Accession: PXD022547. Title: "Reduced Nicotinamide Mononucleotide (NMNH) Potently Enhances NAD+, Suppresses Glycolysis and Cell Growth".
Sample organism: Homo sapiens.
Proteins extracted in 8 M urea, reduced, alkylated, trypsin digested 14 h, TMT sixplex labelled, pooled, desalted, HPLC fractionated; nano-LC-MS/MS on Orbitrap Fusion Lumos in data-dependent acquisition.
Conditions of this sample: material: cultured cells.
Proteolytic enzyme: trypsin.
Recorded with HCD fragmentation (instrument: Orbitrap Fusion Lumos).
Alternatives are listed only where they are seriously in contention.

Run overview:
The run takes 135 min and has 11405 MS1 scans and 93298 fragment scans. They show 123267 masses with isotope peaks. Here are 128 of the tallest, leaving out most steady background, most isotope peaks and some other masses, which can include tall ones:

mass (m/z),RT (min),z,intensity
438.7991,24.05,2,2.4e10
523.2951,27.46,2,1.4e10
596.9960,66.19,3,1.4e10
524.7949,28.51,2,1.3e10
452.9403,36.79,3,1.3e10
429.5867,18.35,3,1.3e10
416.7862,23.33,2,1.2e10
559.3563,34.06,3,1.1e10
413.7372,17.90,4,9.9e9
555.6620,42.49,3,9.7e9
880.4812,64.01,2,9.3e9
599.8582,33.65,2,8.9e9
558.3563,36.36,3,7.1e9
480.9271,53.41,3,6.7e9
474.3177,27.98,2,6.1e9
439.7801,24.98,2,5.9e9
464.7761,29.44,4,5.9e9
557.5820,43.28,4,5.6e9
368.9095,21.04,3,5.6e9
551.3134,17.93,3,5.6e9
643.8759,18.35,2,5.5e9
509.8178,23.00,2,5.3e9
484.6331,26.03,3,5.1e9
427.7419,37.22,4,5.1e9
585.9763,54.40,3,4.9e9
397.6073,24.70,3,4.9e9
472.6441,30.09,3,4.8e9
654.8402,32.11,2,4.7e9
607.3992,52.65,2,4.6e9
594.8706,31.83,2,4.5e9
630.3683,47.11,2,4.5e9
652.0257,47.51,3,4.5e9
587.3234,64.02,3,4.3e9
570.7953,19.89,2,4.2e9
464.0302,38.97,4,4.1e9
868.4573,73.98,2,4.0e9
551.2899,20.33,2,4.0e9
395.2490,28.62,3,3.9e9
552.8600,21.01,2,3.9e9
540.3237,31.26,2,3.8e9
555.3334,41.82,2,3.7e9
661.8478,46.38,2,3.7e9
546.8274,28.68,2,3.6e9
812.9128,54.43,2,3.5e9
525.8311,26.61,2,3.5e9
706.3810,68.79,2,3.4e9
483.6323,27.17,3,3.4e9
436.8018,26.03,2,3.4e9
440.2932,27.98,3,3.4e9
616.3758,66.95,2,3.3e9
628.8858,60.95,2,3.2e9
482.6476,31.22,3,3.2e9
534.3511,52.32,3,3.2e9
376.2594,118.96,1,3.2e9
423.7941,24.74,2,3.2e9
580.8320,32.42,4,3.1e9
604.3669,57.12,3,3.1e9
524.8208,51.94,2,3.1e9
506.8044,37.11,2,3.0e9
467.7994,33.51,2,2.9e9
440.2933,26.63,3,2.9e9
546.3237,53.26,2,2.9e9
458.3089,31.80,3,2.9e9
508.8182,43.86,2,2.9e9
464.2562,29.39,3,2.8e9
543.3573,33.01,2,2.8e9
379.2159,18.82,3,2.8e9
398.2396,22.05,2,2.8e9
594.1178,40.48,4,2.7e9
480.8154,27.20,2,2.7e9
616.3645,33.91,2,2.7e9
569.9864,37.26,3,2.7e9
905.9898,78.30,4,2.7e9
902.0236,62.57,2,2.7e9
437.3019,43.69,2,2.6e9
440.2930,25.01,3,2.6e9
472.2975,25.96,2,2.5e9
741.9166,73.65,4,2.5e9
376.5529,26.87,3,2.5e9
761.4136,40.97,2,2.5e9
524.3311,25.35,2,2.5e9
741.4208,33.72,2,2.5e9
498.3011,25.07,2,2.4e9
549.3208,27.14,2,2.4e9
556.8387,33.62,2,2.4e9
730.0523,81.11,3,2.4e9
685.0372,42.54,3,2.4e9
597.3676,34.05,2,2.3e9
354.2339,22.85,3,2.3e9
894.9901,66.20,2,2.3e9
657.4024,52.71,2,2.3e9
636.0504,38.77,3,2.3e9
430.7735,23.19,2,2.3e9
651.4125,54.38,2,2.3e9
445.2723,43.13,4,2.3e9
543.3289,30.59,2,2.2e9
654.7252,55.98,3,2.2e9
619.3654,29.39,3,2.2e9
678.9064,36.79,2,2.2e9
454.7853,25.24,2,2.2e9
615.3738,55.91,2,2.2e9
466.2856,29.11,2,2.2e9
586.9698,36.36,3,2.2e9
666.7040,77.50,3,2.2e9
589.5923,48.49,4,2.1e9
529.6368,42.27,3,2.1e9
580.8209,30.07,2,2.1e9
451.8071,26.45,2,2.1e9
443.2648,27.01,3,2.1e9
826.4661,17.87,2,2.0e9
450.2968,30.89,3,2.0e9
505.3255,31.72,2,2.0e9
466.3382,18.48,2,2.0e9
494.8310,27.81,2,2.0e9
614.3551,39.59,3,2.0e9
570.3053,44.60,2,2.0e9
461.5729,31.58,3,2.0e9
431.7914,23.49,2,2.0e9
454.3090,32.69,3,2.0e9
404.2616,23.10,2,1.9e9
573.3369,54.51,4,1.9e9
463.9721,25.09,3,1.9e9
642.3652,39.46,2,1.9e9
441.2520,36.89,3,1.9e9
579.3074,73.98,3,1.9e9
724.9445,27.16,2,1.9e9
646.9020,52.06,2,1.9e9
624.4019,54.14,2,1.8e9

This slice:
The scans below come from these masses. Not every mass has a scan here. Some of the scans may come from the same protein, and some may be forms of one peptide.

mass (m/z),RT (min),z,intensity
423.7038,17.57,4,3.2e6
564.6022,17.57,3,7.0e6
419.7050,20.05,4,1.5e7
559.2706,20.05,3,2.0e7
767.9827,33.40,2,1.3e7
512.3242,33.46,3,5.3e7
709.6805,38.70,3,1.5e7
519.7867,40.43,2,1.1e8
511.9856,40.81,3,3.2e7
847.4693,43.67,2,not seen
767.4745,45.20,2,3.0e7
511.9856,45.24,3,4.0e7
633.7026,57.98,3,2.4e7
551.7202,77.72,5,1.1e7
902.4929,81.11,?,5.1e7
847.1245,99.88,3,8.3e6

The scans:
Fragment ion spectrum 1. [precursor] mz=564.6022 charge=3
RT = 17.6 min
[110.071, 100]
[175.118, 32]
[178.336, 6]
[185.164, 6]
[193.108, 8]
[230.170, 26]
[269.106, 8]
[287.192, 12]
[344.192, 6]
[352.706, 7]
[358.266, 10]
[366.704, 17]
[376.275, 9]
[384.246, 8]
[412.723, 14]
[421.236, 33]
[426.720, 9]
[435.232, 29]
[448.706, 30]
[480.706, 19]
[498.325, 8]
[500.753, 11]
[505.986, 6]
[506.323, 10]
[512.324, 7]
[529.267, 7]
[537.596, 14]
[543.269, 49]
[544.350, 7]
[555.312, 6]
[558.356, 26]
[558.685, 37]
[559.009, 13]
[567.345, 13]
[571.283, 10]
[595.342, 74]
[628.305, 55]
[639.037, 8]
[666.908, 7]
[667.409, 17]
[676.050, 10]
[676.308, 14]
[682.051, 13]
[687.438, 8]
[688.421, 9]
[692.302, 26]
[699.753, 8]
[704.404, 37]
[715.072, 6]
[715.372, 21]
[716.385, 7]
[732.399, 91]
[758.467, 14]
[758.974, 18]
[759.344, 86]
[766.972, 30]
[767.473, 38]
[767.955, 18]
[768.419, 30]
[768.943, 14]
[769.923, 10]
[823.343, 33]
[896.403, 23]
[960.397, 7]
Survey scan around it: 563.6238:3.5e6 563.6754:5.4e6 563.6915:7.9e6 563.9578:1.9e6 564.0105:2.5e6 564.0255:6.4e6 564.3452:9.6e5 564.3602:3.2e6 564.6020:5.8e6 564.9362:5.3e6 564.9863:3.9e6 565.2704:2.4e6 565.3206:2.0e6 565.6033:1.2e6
Putative peptide: (tmt)-GPPNHHMGPM(ox)SER
Confidence in the match: probable, 95%
From: pre-mRNA 3' end processing protein WDR33 (WDR33, Q9C0J8)
Labelled peaks:
ion	m/z
y1+	175.118
y6+	692.302
y7+	823.343
y8+	960.397
y8++	480.706
b1+	287.192
b2+	384.246
b4+	595.342
b5+	732.399
b5++	366.704
b6++	435.232
b7++	500.753
b8++	529.267
b12++	759.344
y5-CH4SO+	571.283
y6-CH4SO+	628.305
y8-CH4SO+	896.403
y8-CH4SO++	448.706
b5-NH3+	715.372
b6-NH3++	426.720
a4+	567.345
a5+	704.404
prec-CH4SO+++	543.269
internal HM	269.106
imm. H	110.071
whole tag	230.170

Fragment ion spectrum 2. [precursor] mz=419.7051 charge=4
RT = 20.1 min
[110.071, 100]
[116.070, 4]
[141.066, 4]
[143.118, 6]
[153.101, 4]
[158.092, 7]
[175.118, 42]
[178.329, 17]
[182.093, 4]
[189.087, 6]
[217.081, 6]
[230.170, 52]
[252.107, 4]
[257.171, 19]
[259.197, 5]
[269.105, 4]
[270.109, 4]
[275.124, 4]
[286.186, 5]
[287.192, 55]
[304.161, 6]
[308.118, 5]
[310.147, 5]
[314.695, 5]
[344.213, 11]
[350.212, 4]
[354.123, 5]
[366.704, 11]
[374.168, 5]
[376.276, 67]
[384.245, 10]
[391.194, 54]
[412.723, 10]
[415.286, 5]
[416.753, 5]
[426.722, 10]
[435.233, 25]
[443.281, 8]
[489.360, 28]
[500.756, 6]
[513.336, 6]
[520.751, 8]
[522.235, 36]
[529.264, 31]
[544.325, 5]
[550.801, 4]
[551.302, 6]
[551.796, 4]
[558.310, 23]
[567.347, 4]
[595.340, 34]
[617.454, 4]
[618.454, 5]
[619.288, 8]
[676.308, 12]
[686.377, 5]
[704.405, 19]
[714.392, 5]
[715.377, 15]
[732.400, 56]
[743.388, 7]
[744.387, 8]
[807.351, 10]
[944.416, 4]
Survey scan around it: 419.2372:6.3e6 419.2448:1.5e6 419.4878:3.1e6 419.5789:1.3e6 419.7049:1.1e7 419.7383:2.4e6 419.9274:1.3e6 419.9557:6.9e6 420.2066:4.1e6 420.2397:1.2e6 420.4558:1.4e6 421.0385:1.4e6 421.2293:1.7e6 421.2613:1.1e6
Compared with scan 1, this peptide measures about 15.99 Da lighter. Shared peaks include scan 1's b2+, b4+, b5+, b5++, b6++, b7++, b8++ and y1+. Shifted by that mass: that scan's y6+ to 676.308, y7+ to 807.351, y8+ to 944.416.
Putative peptide: (tmt)-GPPNHHMGPMSER
Confidence in the match: secure, 99%
From: pre-mRNA 3' end processing protein WDR33 (WDR33, Q9C0J8)
Labelled peaks:
ion	m/z
y1+	175.118
y2+	304.161
y3+	391.194
y4+	522.235
y5+	619.288
y5++	310.147
y6+	676.308
y7+	807.351
y8+	944.416
b1+	287.192
b2+	384.245
b4+	595.340
b5+	732.400
b5++	366.704
b6++	435.233
b7++	500.756
b8++	529.264
y1-NH3+	158.092
y3-NH3+	374.168
b5-H2O+	714.392
b5-NH3+	715.377
b6-NH3++	426.722
b8-NH3++	520.751
a1+	259.197
a4+	567.347
a5+	704.405
internal SE-CO	189.087
internal SE	217.081
internal NH	252.107
internal HM	269.105
internal HH	275.124
imm. H	110.071
whole tag	230.170

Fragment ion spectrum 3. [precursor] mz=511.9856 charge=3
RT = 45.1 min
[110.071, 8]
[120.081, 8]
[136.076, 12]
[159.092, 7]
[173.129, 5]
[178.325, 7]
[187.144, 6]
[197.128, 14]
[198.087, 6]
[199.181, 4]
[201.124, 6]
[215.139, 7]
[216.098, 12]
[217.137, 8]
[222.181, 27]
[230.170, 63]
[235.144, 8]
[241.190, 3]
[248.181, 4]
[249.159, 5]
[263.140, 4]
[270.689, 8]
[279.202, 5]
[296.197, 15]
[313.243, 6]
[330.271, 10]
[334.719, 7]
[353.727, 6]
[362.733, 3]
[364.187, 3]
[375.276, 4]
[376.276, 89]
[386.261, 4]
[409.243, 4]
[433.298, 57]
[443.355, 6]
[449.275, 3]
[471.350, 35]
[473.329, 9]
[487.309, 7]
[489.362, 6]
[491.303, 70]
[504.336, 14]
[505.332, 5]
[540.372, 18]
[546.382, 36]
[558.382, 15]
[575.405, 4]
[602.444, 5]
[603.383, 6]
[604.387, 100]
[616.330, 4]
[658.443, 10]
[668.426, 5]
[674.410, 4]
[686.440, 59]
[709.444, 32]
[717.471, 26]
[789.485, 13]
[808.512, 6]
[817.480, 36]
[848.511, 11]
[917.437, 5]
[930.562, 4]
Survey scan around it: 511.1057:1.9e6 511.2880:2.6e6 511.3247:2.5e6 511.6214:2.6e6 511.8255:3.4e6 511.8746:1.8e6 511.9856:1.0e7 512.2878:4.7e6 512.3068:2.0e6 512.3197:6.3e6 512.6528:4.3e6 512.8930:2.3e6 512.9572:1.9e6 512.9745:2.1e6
Putative peptide: K(tmt)LSQMILDK(tmt)
Confidence in the match: secure, 98%
From: 26S proteasome non-ATPase regulatory subunit 11 (PSMD11, O00231)
Labelled peaks:
ion	m/z
y1+	376.276
y2+	491.303
y3+	604.387
y4+	717.471
y5+	848.511
b2+	471.350
b3+	558.382
b4+	686.440
b5+	817.480
b5++	409.243
b6+	930.562
b3-H2O+	540.372
b3-H2O++	270.689
b4-H2O+	668.426
b4-H2O++	334.719
a1+	330.271
a2+	443.355
a4+	658.443
a5+	789.485
internal LS-CO	173.129
internal SQ-H2O	198.087
internal LS	201.124
internal SQ	216.098
whole tag	230.170

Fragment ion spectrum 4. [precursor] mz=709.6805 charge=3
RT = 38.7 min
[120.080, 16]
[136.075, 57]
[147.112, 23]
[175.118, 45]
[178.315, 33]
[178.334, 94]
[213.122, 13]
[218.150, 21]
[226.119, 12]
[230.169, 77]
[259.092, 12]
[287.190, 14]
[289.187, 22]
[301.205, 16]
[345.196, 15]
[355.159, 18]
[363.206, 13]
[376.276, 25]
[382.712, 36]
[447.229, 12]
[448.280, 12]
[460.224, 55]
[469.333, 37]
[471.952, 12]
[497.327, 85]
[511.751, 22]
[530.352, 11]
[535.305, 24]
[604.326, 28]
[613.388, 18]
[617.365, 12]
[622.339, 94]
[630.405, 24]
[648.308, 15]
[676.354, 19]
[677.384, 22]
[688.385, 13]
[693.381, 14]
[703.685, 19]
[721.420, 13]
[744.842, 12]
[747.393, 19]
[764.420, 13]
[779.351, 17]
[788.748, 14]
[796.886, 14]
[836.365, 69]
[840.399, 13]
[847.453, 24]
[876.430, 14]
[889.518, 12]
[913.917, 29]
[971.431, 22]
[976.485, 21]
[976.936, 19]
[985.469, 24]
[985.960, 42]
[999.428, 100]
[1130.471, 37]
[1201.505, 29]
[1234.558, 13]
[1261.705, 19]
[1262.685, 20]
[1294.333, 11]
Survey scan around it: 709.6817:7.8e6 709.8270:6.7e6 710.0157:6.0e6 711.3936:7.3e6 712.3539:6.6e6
Putative peptide: (tmt)-AFSSPQEEEEAGFTGRR
Confidence in the match: secure, 99%
From: Elongin-A (ELOA, Q14241)
Labelled peaks:
ion	m/z
y1+	175.118
y6+	693.381
y7+	764.420
y7++	382.712
y8++	447.229
y9++	511.751
y15++	840.399
y16++	913.917
b1+	301.205
b2+	448.280
b3+	535.305
b4+	622.339
b6+	847.453
b7+	976.485
b9+	1234.558
y6-NH3+	676.354
y7-NH3+	747.393
y8-NH3+	876.430
y13-NH3++	744.842
b4-H2O+	604.326
prec-H2O+++	703.685
internal PQE	355.159
imm. F	120.080
whole tag	230.169

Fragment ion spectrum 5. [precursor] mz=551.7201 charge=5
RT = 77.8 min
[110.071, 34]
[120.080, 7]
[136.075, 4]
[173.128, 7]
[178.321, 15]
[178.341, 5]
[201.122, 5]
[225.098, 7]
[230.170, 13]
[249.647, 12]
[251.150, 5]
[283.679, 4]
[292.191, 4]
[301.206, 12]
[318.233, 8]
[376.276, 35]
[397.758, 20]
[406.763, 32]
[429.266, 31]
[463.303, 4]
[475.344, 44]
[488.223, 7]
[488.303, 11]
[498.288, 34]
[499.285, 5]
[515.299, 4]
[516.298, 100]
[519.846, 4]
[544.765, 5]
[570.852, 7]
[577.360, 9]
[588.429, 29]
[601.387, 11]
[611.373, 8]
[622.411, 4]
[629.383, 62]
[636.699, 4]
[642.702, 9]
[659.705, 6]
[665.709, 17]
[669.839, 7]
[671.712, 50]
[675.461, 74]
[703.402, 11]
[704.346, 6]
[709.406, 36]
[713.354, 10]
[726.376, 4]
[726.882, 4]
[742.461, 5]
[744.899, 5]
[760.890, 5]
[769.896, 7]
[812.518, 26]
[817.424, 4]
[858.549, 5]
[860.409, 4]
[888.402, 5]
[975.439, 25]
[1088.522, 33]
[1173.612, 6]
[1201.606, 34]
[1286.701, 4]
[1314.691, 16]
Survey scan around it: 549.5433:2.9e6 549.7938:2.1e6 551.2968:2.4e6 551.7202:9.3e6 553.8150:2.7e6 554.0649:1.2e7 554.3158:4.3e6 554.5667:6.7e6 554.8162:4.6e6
Putative peptide: (tmt)-AQSLLSTDREASIDILHSIVK(tmt)
Confidence in the match: secure, 99%
From: 26S proteasome non-ATPase regulatory subunit 11 (PSMD11, O00231)
Labelled peaks:
ion	m/z
y1+	376.276
y2+	475.344
y3+	588.429
y4+	675.461
y5+	812.518
y5++	406.763
y6++	463.303
y7++	519.846
y8++	577.360
y15+++	642.702
y16+++	671.712
y17+++	709.406
b1+	301.206
b2+	429.266
b3+	516.298
b4+	629.383
b5+	742.461
b12++	744.899
y5-H2O++	397.758
b3-H2O+	498.288
b4-H2O+	611.373
a3+	488.303
a4+	601.387
internal SL-CO	173.128
internal SL	201.122
internal HS	225.098
internal LH	251.150
imm. H	110.071
whole tag	230.170

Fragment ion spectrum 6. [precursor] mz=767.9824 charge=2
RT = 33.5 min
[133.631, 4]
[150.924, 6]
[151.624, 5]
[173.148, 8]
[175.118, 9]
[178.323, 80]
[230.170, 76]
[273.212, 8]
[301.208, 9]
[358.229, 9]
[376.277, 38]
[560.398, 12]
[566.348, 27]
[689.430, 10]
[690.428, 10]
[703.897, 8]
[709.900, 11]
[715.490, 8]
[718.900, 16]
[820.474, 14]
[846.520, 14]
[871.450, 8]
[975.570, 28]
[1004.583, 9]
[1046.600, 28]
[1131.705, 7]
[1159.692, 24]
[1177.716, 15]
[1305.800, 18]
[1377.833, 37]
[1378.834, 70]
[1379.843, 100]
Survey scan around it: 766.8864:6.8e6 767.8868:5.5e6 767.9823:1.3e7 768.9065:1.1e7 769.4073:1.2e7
Putative peptide: (tmt)-QK(tmt)MEAIK(tmt)
Confidence in the match: secure, 99%
From: KRR1 small subunit processome component homolog (KRR1, Q13601)
Labelled peaks:
ion	m/z
y1+	376.277
y3+	560.398
y4+	689.430
y5+	820.474
y6+	1177.716
b1+	358.229
b2+	715.490
b3+	846.520
b4+	975.570
b5+	1046.600
b6+	1159.692
whole tag	230.170

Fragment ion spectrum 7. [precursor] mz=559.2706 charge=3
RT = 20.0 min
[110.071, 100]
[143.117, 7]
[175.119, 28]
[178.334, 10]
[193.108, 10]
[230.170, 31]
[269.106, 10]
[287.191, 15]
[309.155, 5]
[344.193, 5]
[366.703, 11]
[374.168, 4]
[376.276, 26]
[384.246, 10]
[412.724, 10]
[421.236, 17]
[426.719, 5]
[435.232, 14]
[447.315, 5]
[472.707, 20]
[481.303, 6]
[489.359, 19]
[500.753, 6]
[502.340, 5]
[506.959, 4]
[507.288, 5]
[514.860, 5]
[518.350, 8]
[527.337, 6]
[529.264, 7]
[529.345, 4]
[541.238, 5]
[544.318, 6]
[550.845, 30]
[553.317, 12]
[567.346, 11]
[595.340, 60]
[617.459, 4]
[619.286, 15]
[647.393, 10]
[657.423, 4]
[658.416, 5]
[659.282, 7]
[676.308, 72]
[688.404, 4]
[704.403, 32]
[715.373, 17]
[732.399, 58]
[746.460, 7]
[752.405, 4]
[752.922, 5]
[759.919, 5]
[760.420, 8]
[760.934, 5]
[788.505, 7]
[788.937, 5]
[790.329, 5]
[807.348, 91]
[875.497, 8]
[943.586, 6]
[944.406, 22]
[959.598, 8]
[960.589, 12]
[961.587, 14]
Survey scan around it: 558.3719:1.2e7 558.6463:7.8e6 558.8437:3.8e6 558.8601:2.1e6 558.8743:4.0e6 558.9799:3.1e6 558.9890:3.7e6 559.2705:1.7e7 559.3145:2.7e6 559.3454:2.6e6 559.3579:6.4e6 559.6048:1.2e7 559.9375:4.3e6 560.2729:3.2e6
The same neutral mass as scan 2, at another charge and at about the same time. Shared peaks include scan 2's b6++, b7++, b8++, y1+, y5+, y6+, y7+ and y8+.
Putative peptide: (tmt)-GPPNHHMGPMSER
Confidence in the match: secure, 99%
From: pre-mRNA 3' end processing protein WDR33 (WDR33, Q9C0J8)
Labelled peaks:
ion	m/z
y1+	175.119
y5+	619.286
y6+	676.308
y7+	807.348
y8+	944.406
y8++	472.707
y9++	541.238
b1+	287.191
b2+	384.246
b4+	595.340
b5+	732.399
b5++	366.703
b6++	435.232
b7++	500.753
b8++	529.264
y3-NH3+	374.168
y6-NH3+	659.282
y7-NH3+	790.329
b5-NH3+	715.373
b6-NH3++	426.719
a4+	567.346
a5+	704.403
internal HM	269.106
internal PPN	309.155
imm. H	110.071
whole tag	230.170

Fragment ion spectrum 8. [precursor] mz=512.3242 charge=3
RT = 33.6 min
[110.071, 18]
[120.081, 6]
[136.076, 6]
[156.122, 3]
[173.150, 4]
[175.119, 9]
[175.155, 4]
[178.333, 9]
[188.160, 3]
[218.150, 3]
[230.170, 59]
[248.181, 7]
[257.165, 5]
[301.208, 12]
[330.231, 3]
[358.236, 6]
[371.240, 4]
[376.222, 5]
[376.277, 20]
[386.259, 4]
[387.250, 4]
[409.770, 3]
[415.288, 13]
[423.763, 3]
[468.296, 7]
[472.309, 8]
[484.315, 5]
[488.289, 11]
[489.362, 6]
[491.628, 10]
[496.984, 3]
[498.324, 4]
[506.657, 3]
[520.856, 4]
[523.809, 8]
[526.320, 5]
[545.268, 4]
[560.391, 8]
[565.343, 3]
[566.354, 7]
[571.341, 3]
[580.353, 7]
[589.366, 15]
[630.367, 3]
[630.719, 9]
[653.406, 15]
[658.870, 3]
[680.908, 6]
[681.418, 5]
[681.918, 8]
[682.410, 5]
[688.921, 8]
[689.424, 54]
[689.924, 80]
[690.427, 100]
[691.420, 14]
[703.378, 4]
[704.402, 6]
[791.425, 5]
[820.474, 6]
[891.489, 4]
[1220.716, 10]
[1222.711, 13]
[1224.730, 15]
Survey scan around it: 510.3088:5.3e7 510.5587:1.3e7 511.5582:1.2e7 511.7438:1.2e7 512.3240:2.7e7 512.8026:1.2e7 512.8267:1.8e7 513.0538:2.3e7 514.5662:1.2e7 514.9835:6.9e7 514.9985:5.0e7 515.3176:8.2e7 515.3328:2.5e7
Same neutral mass as scan 6, in a different charge state and at about the same time. The peaks in common include that scan's b1+, y1+, y3+ and y5+.
Putative peptide: (tmt)-QK(tmt)MEAIK(tmt)
Confidence in the match: probable, 90%
From: KRR1 small subunit processome component homolog (KRR1, Q13601)
Labelled peaks:
ion	m/z
y1+	376.277
y2+	489.362
y3+	560.391
y5+	820.474
y6++	589.366
b1+	358.236
b3++	423.763
b4++	488.289
b5++	523.809
b6++	580.353
b6-H2O++	571.341
a1+	330.231
prec-NH3+++	506.657
whole tag	230.170

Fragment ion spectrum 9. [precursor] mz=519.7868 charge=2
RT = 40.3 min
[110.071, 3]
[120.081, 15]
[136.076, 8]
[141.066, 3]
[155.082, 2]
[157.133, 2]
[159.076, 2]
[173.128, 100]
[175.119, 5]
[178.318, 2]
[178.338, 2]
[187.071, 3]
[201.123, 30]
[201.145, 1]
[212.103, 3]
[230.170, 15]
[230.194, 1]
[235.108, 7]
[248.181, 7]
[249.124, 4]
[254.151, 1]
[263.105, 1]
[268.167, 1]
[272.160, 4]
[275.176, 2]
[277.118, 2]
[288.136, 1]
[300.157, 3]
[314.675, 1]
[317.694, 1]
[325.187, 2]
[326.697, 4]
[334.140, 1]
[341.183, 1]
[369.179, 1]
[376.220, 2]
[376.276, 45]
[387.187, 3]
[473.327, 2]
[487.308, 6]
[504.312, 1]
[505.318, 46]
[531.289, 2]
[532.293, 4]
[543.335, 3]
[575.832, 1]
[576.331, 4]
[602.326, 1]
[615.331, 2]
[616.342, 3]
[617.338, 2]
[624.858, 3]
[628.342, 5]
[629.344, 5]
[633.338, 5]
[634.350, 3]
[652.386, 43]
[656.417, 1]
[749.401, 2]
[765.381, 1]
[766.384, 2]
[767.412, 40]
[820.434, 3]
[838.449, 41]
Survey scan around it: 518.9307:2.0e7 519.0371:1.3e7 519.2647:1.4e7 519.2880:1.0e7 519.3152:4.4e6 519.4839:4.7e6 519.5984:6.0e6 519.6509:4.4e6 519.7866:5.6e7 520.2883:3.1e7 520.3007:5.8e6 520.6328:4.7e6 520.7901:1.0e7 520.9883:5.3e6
Putative peptide: SLADFEK(tmt)
Confidence in the match: secure, 98%
From: 26S proteasome non-ATPase regulatory subunit 11 (PSMD11, O00231)
Labelled peaks:
ion	m/z
y1+	376.276
y2+	505.318
y3+	652.386
y4+	767.412
y5+	838.449
b2+	201.123
b3+	272.160
b4+	387.187
y2-H2O+	487.308
y4-H2O+	749.401
y5-H2O+	820.434
b3-H2O+	254.151
b4-H2O+	369.179
a2+	173.128
internal AD-CO	159.076
internal AD	187.071
internal DF-CO	235.108
internal FE-CO	249.124
internal DF	263.105
internal FE	277.118
internal LAD	300.157
internal ADF	334.140
imm. F	120.081
whole tag	230.170

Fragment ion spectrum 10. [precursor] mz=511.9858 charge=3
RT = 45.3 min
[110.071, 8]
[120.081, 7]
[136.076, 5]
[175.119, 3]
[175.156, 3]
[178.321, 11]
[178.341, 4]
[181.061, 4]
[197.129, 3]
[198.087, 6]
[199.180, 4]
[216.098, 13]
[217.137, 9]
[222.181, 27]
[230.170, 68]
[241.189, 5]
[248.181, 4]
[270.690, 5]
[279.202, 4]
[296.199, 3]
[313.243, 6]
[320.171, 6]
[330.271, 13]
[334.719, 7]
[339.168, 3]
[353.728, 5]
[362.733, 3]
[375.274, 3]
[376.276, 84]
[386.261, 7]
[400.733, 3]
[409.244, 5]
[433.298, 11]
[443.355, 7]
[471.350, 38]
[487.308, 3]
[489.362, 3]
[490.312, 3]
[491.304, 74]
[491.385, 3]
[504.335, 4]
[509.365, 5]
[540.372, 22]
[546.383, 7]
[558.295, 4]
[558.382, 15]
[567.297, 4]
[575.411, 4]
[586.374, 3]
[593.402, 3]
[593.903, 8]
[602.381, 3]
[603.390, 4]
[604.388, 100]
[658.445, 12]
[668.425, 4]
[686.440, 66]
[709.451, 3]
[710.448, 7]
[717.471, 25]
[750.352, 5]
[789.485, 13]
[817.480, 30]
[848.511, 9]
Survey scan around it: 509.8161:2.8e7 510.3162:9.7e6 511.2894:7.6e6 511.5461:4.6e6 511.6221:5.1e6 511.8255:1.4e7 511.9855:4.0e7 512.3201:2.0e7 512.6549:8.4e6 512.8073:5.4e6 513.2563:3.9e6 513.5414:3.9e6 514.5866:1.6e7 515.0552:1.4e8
Same precursor as scan 3 and at about the same time. The peaks in common include scan 3's b4+, b5+, b5++, y1+, y2+, y3+, y4+ and y5+.
Putative peptide: K(tmt)LSQMILDK(tmt)
Confidence in the match: secure, 98%
From: 26S proteasome non-ATPase regulatory subunit 11 (PSMD11, O00231)
Labelled peaks:
ion	m/z
y1+	376.276
y2+	491.304
y3+	604.388
y4+	717.471
y5+	848.511
b2+	471.350
b3+	558.382
b4+	686.440
b5+	817.480
b5++	409.244
y3-H2O+	586.374
b3-H2O+	540.372
b3-H2O++	270.690
b4-H2O+	668.425
b4-H2O++	334.719
b5-NH3++	400.733
a1+	330.271
a2+	443.355
a4+	658.445
a5+	789.485
internal SQ-H2O	198.087
internal SQ	216.098
whole tag	230.170

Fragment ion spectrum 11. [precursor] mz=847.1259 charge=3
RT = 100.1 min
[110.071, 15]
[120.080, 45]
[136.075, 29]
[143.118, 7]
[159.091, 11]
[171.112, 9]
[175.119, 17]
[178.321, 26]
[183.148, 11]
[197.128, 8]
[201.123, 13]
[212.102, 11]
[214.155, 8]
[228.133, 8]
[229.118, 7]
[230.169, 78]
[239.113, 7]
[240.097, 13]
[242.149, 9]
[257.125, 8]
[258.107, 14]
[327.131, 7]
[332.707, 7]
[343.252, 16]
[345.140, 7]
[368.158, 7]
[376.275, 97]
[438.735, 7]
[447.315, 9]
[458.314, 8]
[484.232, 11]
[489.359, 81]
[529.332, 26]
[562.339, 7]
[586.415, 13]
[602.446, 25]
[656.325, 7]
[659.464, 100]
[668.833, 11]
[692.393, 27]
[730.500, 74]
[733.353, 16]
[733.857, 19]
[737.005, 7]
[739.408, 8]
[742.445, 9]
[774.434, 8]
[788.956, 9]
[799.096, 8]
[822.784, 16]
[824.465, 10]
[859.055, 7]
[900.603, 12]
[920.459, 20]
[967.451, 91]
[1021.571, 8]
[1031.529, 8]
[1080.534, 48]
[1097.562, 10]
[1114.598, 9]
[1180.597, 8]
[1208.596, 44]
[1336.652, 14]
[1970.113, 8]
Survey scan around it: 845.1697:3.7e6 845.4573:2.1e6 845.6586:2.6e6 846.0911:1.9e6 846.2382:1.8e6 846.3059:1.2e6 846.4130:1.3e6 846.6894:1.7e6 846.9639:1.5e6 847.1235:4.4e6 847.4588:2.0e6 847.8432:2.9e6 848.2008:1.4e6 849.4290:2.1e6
Putative peptide: (tmt)-LWYC(cam)DLQQESSGIAGILK(tmt)
Confidence in the match: secure, 99%
From: Prolyl endopeptidase (PREP, P48147)
Labelled peaks:
ion	m/z
y1+	376.275
y2+	489.359
y3+	602.446
y4+	659.464
y5+	730.500
y7+	900.603
b1+	343.252
b2+	529.332
b3+	692.393
b5+	967.451
b6+	1080.534
b7+	1208.596
b8+	1336.652
a7+	1180.597
internal GI-CO	143.118
internal GI	171.112
internal DL-CO	201.123
internal LQ-CO	214.155
internal DL	229.118
internal QE-H2O	240.097
internal LQ	242.149
internal QQ	257.125
internal QE	258.107
internal QES-H2O	327.131
internal QES	345.140
imm. Y	136.075
imm. W	159.091
whole tag	230.169

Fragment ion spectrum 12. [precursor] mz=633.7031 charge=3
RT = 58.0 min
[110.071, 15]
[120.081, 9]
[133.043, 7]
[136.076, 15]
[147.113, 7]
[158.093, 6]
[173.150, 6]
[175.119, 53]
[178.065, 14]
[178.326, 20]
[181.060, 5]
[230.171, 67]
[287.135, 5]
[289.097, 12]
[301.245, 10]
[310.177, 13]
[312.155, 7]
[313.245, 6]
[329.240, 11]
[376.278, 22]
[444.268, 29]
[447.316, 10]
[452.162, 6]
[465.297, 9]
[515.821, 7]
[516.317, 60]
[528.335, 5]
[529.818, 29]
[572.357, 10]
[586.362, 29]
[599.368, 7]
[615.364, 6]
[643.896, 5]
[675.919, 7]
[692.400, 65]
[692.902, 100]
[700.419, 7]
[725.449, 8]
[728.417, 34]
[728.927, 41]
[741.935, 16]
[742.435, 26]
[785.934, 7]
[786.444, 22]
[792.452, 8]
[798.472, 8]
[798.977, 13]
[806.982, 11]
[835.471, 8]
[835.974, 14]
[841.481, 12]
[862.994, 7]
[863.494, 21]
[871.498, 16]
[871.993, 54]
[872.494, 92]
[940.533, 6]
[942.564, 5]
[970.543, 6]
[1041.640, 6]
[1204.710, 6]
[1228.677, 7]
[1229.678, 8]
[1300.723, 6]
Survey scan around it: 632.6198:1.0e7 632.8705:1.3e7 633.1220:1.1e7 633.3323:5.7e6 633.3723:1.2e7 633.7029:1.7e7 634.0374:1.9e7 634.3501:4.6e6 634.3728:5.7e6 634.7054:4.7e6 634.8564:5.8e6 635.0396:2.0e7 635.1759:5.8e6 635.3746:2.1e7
Putative peptide: (tmt)-VDGAK(tmt)ELPDVLER
Confidence in the match: secure, 99%
From: Prolyl endopeptidase (PREP, P48147)
Labelled peaks:
ion	m/z
y1+	175.119
y4+	516.317
y7+	841.481
y12++	785.934
b1+	329.240
b2+	444.268
b5++	465.297
b6++	529.818
b7++	586.362
b9++	692.400
b10++	741.935
b11++	798.472
b12++	862.994
y1-NH3+	158.093
y2-NH3+	287.135
a1+	301.245
internal PDV	312.155
internal GAK(tmt)E	615.364
whole tag	230.171
b9++ iso1	692.902
b10++ iso1	742.435
b11++ iso1	798.977

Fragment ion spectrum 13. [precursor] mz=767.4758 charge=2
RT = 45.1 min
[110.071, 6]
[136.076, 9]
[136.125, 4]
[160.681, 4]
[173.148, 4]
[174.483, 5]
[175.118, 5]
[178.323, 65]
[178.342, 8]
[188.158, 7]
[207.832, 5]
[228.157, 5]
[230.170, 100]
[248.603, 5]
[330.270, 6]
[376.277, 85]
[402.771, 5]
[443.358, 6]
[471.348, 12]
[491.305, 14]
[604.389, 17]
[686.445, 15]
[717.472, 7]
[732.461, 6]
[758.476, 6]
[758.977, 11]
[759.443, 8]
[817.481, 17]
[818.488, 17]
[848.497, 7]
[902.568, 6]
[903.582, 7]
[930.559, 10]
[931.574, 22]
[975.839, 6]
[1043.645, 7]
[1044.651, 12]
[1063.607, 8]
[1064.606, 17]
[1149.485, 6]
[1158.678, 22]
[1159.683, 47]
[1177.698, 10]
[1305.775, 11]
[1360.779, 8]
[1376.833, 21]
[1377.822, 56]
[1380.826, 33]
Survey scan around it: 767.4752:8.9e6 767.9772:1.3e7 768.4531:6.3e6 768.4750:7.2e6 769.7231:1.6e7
Same neutral mass as scan 10, in a different charge state and at about the same time. Recurring here: scan 10's b2+, b4+, b5+, y1+, y2+, y3+ and y4+.
Putative peptide: K(tmt)LSQMILDK(tmt)
Confidence in the match: favoured, 65%
Competing matches: (tmt)-KLSQMILDK(tmt) (outside chance, 20%)
From: 26S proteasome non-ATPase regulatory subunit 11 (PSMD11, O00231)
Labelled peaks (best match):
ion	m/z
y1+	376.277
y2+	491.305
y3+	604.389
y4+	717.472
y7+	1063.607
b2+	471.348
b4+	686.445
b5+	817.481
b6+	930.559
b7+	1043.645
b8+	1158.678
a1+	330.270
a2+	443.358
a6+	902.568
prec-H2O++	758.476
whole tag	230.170
prec-H2O++ iso1	758.977
b5+ iso1	818.488

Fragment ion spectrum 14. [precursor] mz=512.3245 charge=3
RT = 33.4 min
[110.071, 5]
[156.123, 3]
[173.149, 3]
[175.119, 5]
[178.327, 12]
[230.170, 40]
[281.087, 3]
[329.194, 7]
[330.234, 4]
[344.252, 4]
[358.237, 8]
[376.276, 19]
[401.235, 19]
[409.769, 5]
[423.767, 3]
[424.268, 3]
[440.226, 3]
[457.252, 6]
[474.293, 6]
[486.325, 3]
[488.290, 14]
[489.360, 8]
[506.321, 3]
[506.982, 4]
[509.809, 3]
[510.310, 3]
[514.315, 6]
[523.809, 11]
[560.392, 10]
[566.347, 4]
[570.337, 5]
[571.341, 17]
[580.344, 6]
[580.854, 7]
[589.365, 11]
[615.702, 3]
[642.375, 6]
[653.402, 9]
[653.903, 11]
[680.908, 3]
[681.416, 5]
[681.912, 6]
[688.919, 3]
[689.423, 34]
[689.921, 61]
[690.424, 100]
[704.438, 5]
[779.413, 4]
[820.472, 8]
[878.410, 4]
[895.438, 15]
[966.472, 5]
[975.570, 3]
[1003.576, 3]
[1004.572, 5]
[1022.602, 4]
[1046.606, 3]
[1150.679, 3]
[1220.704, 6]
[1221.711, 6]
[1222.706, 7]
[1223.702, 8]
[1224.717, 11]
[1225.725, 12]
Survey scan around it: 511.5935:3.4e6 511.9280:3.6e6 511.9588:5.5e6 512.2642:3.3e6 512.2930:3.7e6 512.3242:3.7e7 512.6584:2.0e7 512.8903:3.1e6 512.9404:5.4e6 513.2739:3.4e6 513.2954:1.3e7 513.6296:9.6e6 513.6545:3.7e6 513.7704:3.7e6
Same precursor as scan 8 and at about the same time. Recurring here: scan 8's b4++, b5++, b6++, y1+, y2+, y3+, y5+ and y6++.
Putative peptide: (tmt)-QK(tmt)MEAIK(tmt)
Confidence in the match: secure, 98%
From: KRR1 small subunit processome component homolog (KRR1, Q13601)
Labelled peaks:
ion	m/z
y1+	376.276
y2+	489.360
y3+	560.392
y5+	820.472
y6++	589.365
b3++	423.767
b4+	975.570
b4++	488.290
b5+	1046.606
b5++	523.809
b6++	580.344
y6-NH3++	580.854
b6-H2O++	571.341
a1+	330.234
prec-H2O+++	506.321
whole tag	230.170

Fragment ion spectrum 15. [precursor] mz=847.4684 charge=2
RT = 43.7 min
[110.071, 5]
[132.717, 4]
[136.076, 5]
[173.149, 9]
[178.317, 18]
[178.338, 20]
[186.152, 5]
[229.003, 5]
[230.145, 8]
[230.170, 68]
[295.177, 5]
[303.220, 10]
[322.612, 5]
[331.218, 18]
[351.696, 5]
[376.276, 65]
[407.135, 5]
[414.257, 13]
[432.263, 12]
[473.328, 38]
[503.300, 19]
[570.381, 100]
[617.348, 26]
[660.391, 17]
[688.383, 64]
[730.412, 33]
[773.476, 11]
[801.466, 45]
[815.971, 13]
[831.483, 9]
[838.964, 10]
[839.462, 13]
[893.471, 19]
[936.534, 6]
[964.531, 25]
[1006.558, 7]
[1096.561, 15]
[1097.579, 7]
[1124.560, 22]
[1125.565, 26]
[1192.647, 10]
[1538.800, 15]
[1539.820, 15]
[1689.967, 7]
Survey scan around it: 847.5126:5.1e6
Putative peptide: (tmt)-TTANAIYC(cam)PPK(tmt)
Confidence in the match: secure, 99%
From: 26S proteasome non-ATPase regulatory subunit 11 (PSMD11, O00231)
Labelled peaks:
ion	m/z
y1+	376.276
y2+	473.328
y3+	570.381
y4+	730.412
y5+	893.471
y6+	1006.558
b1+	331.218
b2+	432.263
b3+	503.300
b4+	617.348
b5+	688.383
b6+	801.466
b7+	964.531
b8+	1124.560
b2-H2O+	414.257
a1+	303.220
a5+	660.391
a6+	773.476
a7+	936.534
a8+	1096.561
prec-NH3++	838.964
imm. Y	136.076
whole tag	230.170
prec-NH3++ iso1	839.462
b8+ iso1	1125.565

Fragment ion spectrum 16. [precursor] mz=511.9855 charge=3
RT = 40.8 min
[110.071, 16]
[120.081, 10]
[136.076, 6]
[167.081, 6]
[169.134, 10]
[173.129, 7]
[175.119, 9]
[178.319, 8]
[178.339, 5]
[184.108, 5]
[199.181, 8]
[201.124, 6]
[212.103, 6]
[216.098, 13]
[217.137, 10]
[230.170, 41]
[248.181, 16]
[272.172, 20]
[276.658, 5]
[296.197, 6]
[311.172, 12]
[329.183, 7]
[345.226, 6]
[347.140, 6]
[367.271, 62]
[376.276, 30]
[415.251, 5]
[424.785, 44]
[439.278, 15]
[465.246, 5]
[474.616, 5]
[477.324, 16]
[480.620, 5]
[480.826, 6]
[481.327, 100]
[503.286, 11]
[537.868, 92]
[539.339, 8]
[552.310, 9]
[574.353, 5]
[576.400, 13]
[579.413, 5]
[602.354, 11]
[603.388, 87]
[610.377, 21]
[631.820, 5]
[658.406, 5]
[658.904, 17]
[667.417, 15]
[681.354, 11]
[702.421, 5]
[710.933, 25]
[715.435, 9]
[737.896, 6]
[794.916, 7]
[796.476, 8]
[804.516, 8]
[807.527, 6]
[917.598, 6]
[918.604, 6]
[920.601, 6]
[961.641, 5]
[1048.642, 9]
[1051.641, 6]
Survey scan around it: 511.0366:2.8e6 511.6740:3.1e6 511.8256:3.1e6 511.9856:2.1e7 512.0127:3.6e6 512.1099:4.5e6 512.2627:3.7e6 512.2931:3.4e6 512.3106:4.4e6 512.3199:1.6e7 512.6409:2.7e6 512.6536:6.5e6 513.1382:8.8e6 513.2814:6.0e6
Putative peptide: LSQMILDK(tmt)K(tmt)
Confidence in the match: secure, 99%
From: 26S proteasome non-ATPase regulatory subunit 11 (PSMD11, O00231)
Labelled peaks:
ion	m/z
y1+	376.276
y2++	367.271
y3++	424.785
y4+	961.641
y4++	481.327
y5++	537.868
y6++	603.388
y7++	667.417
y8++	710.933
b2+	201.124
b3+	329.183
y7-H2O++	658.406
y7-NH3++	658.904
y8-NH3++	702.421
b3-H2O+	311.172
a2+	173.129
internal SQ	216.098
internal SQM	347.140
whole tag	230.170

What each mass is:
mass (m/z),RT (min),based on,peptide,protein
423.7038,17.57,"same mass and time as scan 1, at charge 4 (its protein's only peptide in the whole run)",(tmt)-GPPNHHMGPM(ox)SER,WDR33 (rests on one peptide)
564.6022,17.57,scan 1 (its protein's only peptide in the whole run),(tmt)-GPPNHHMGPM(ox)SER,WDR33 (rests on one peptide)
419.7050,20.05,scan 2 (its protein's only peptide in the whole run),(tmt)-GPPNHHMGPMSER,WDR33 (rests on one peptide)
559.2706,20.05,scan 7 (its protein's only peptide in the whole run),(tmt)-GPPNHHMGPMSER,WDR33 (rests on one peptide)
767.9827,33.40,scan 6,(tmt)-QK(tmt)MEAIK(tmt),KRR1
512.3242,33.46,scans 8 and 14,(tmt)-QK(tmt)MEAIK(tmt),KRR1
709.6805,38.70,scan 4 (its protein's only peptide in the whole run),(tmt)-AFSSPQEEEEAGFTGRR,ELOA (rests on one peptide)
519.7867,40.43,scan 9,SLADFEK(tmt),PSMD11
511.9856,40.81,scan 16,LSQMILDK(tmt)K(tmt),PSMD11
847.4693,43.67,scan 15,(tmt)-TTANAIYC(cam)PPK(tmt),PSMD11
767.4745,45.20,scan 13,K(tmt)LSQMILDK(tmt) (site uncertain),PSMD11
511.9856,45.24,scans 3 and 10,K(tmt)LSQMILDK(tmt),PSMD11
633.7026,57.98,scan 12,(tmt)-VDGAK(tmt)ELPDVLER,PREP
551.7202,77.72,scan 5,(tmt)-AQSLLSTDREASIDILHSIVK(tmt),PSMD11
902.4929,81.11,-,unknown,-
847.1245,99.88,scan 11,(tmt)-LWYC(cam)DLQQESSGIAGILK(tmt),PREP

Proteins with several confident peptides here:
- Scans 3, 5, 9, 10, 13, 15 and 16: 5 peptides of 26S proteasome non-ATPase regulatory subunit 11 (PSMD11, O00231). These scans cover residues 12-32, 195-205, 298-304 and 364-373 of its 422 residues.
- Scans 11 and 12: 2 peptides of Prolyl endopeptidase (PREP, P48147). These scans cover residues 158-170 and 261-278 of its 710 residues.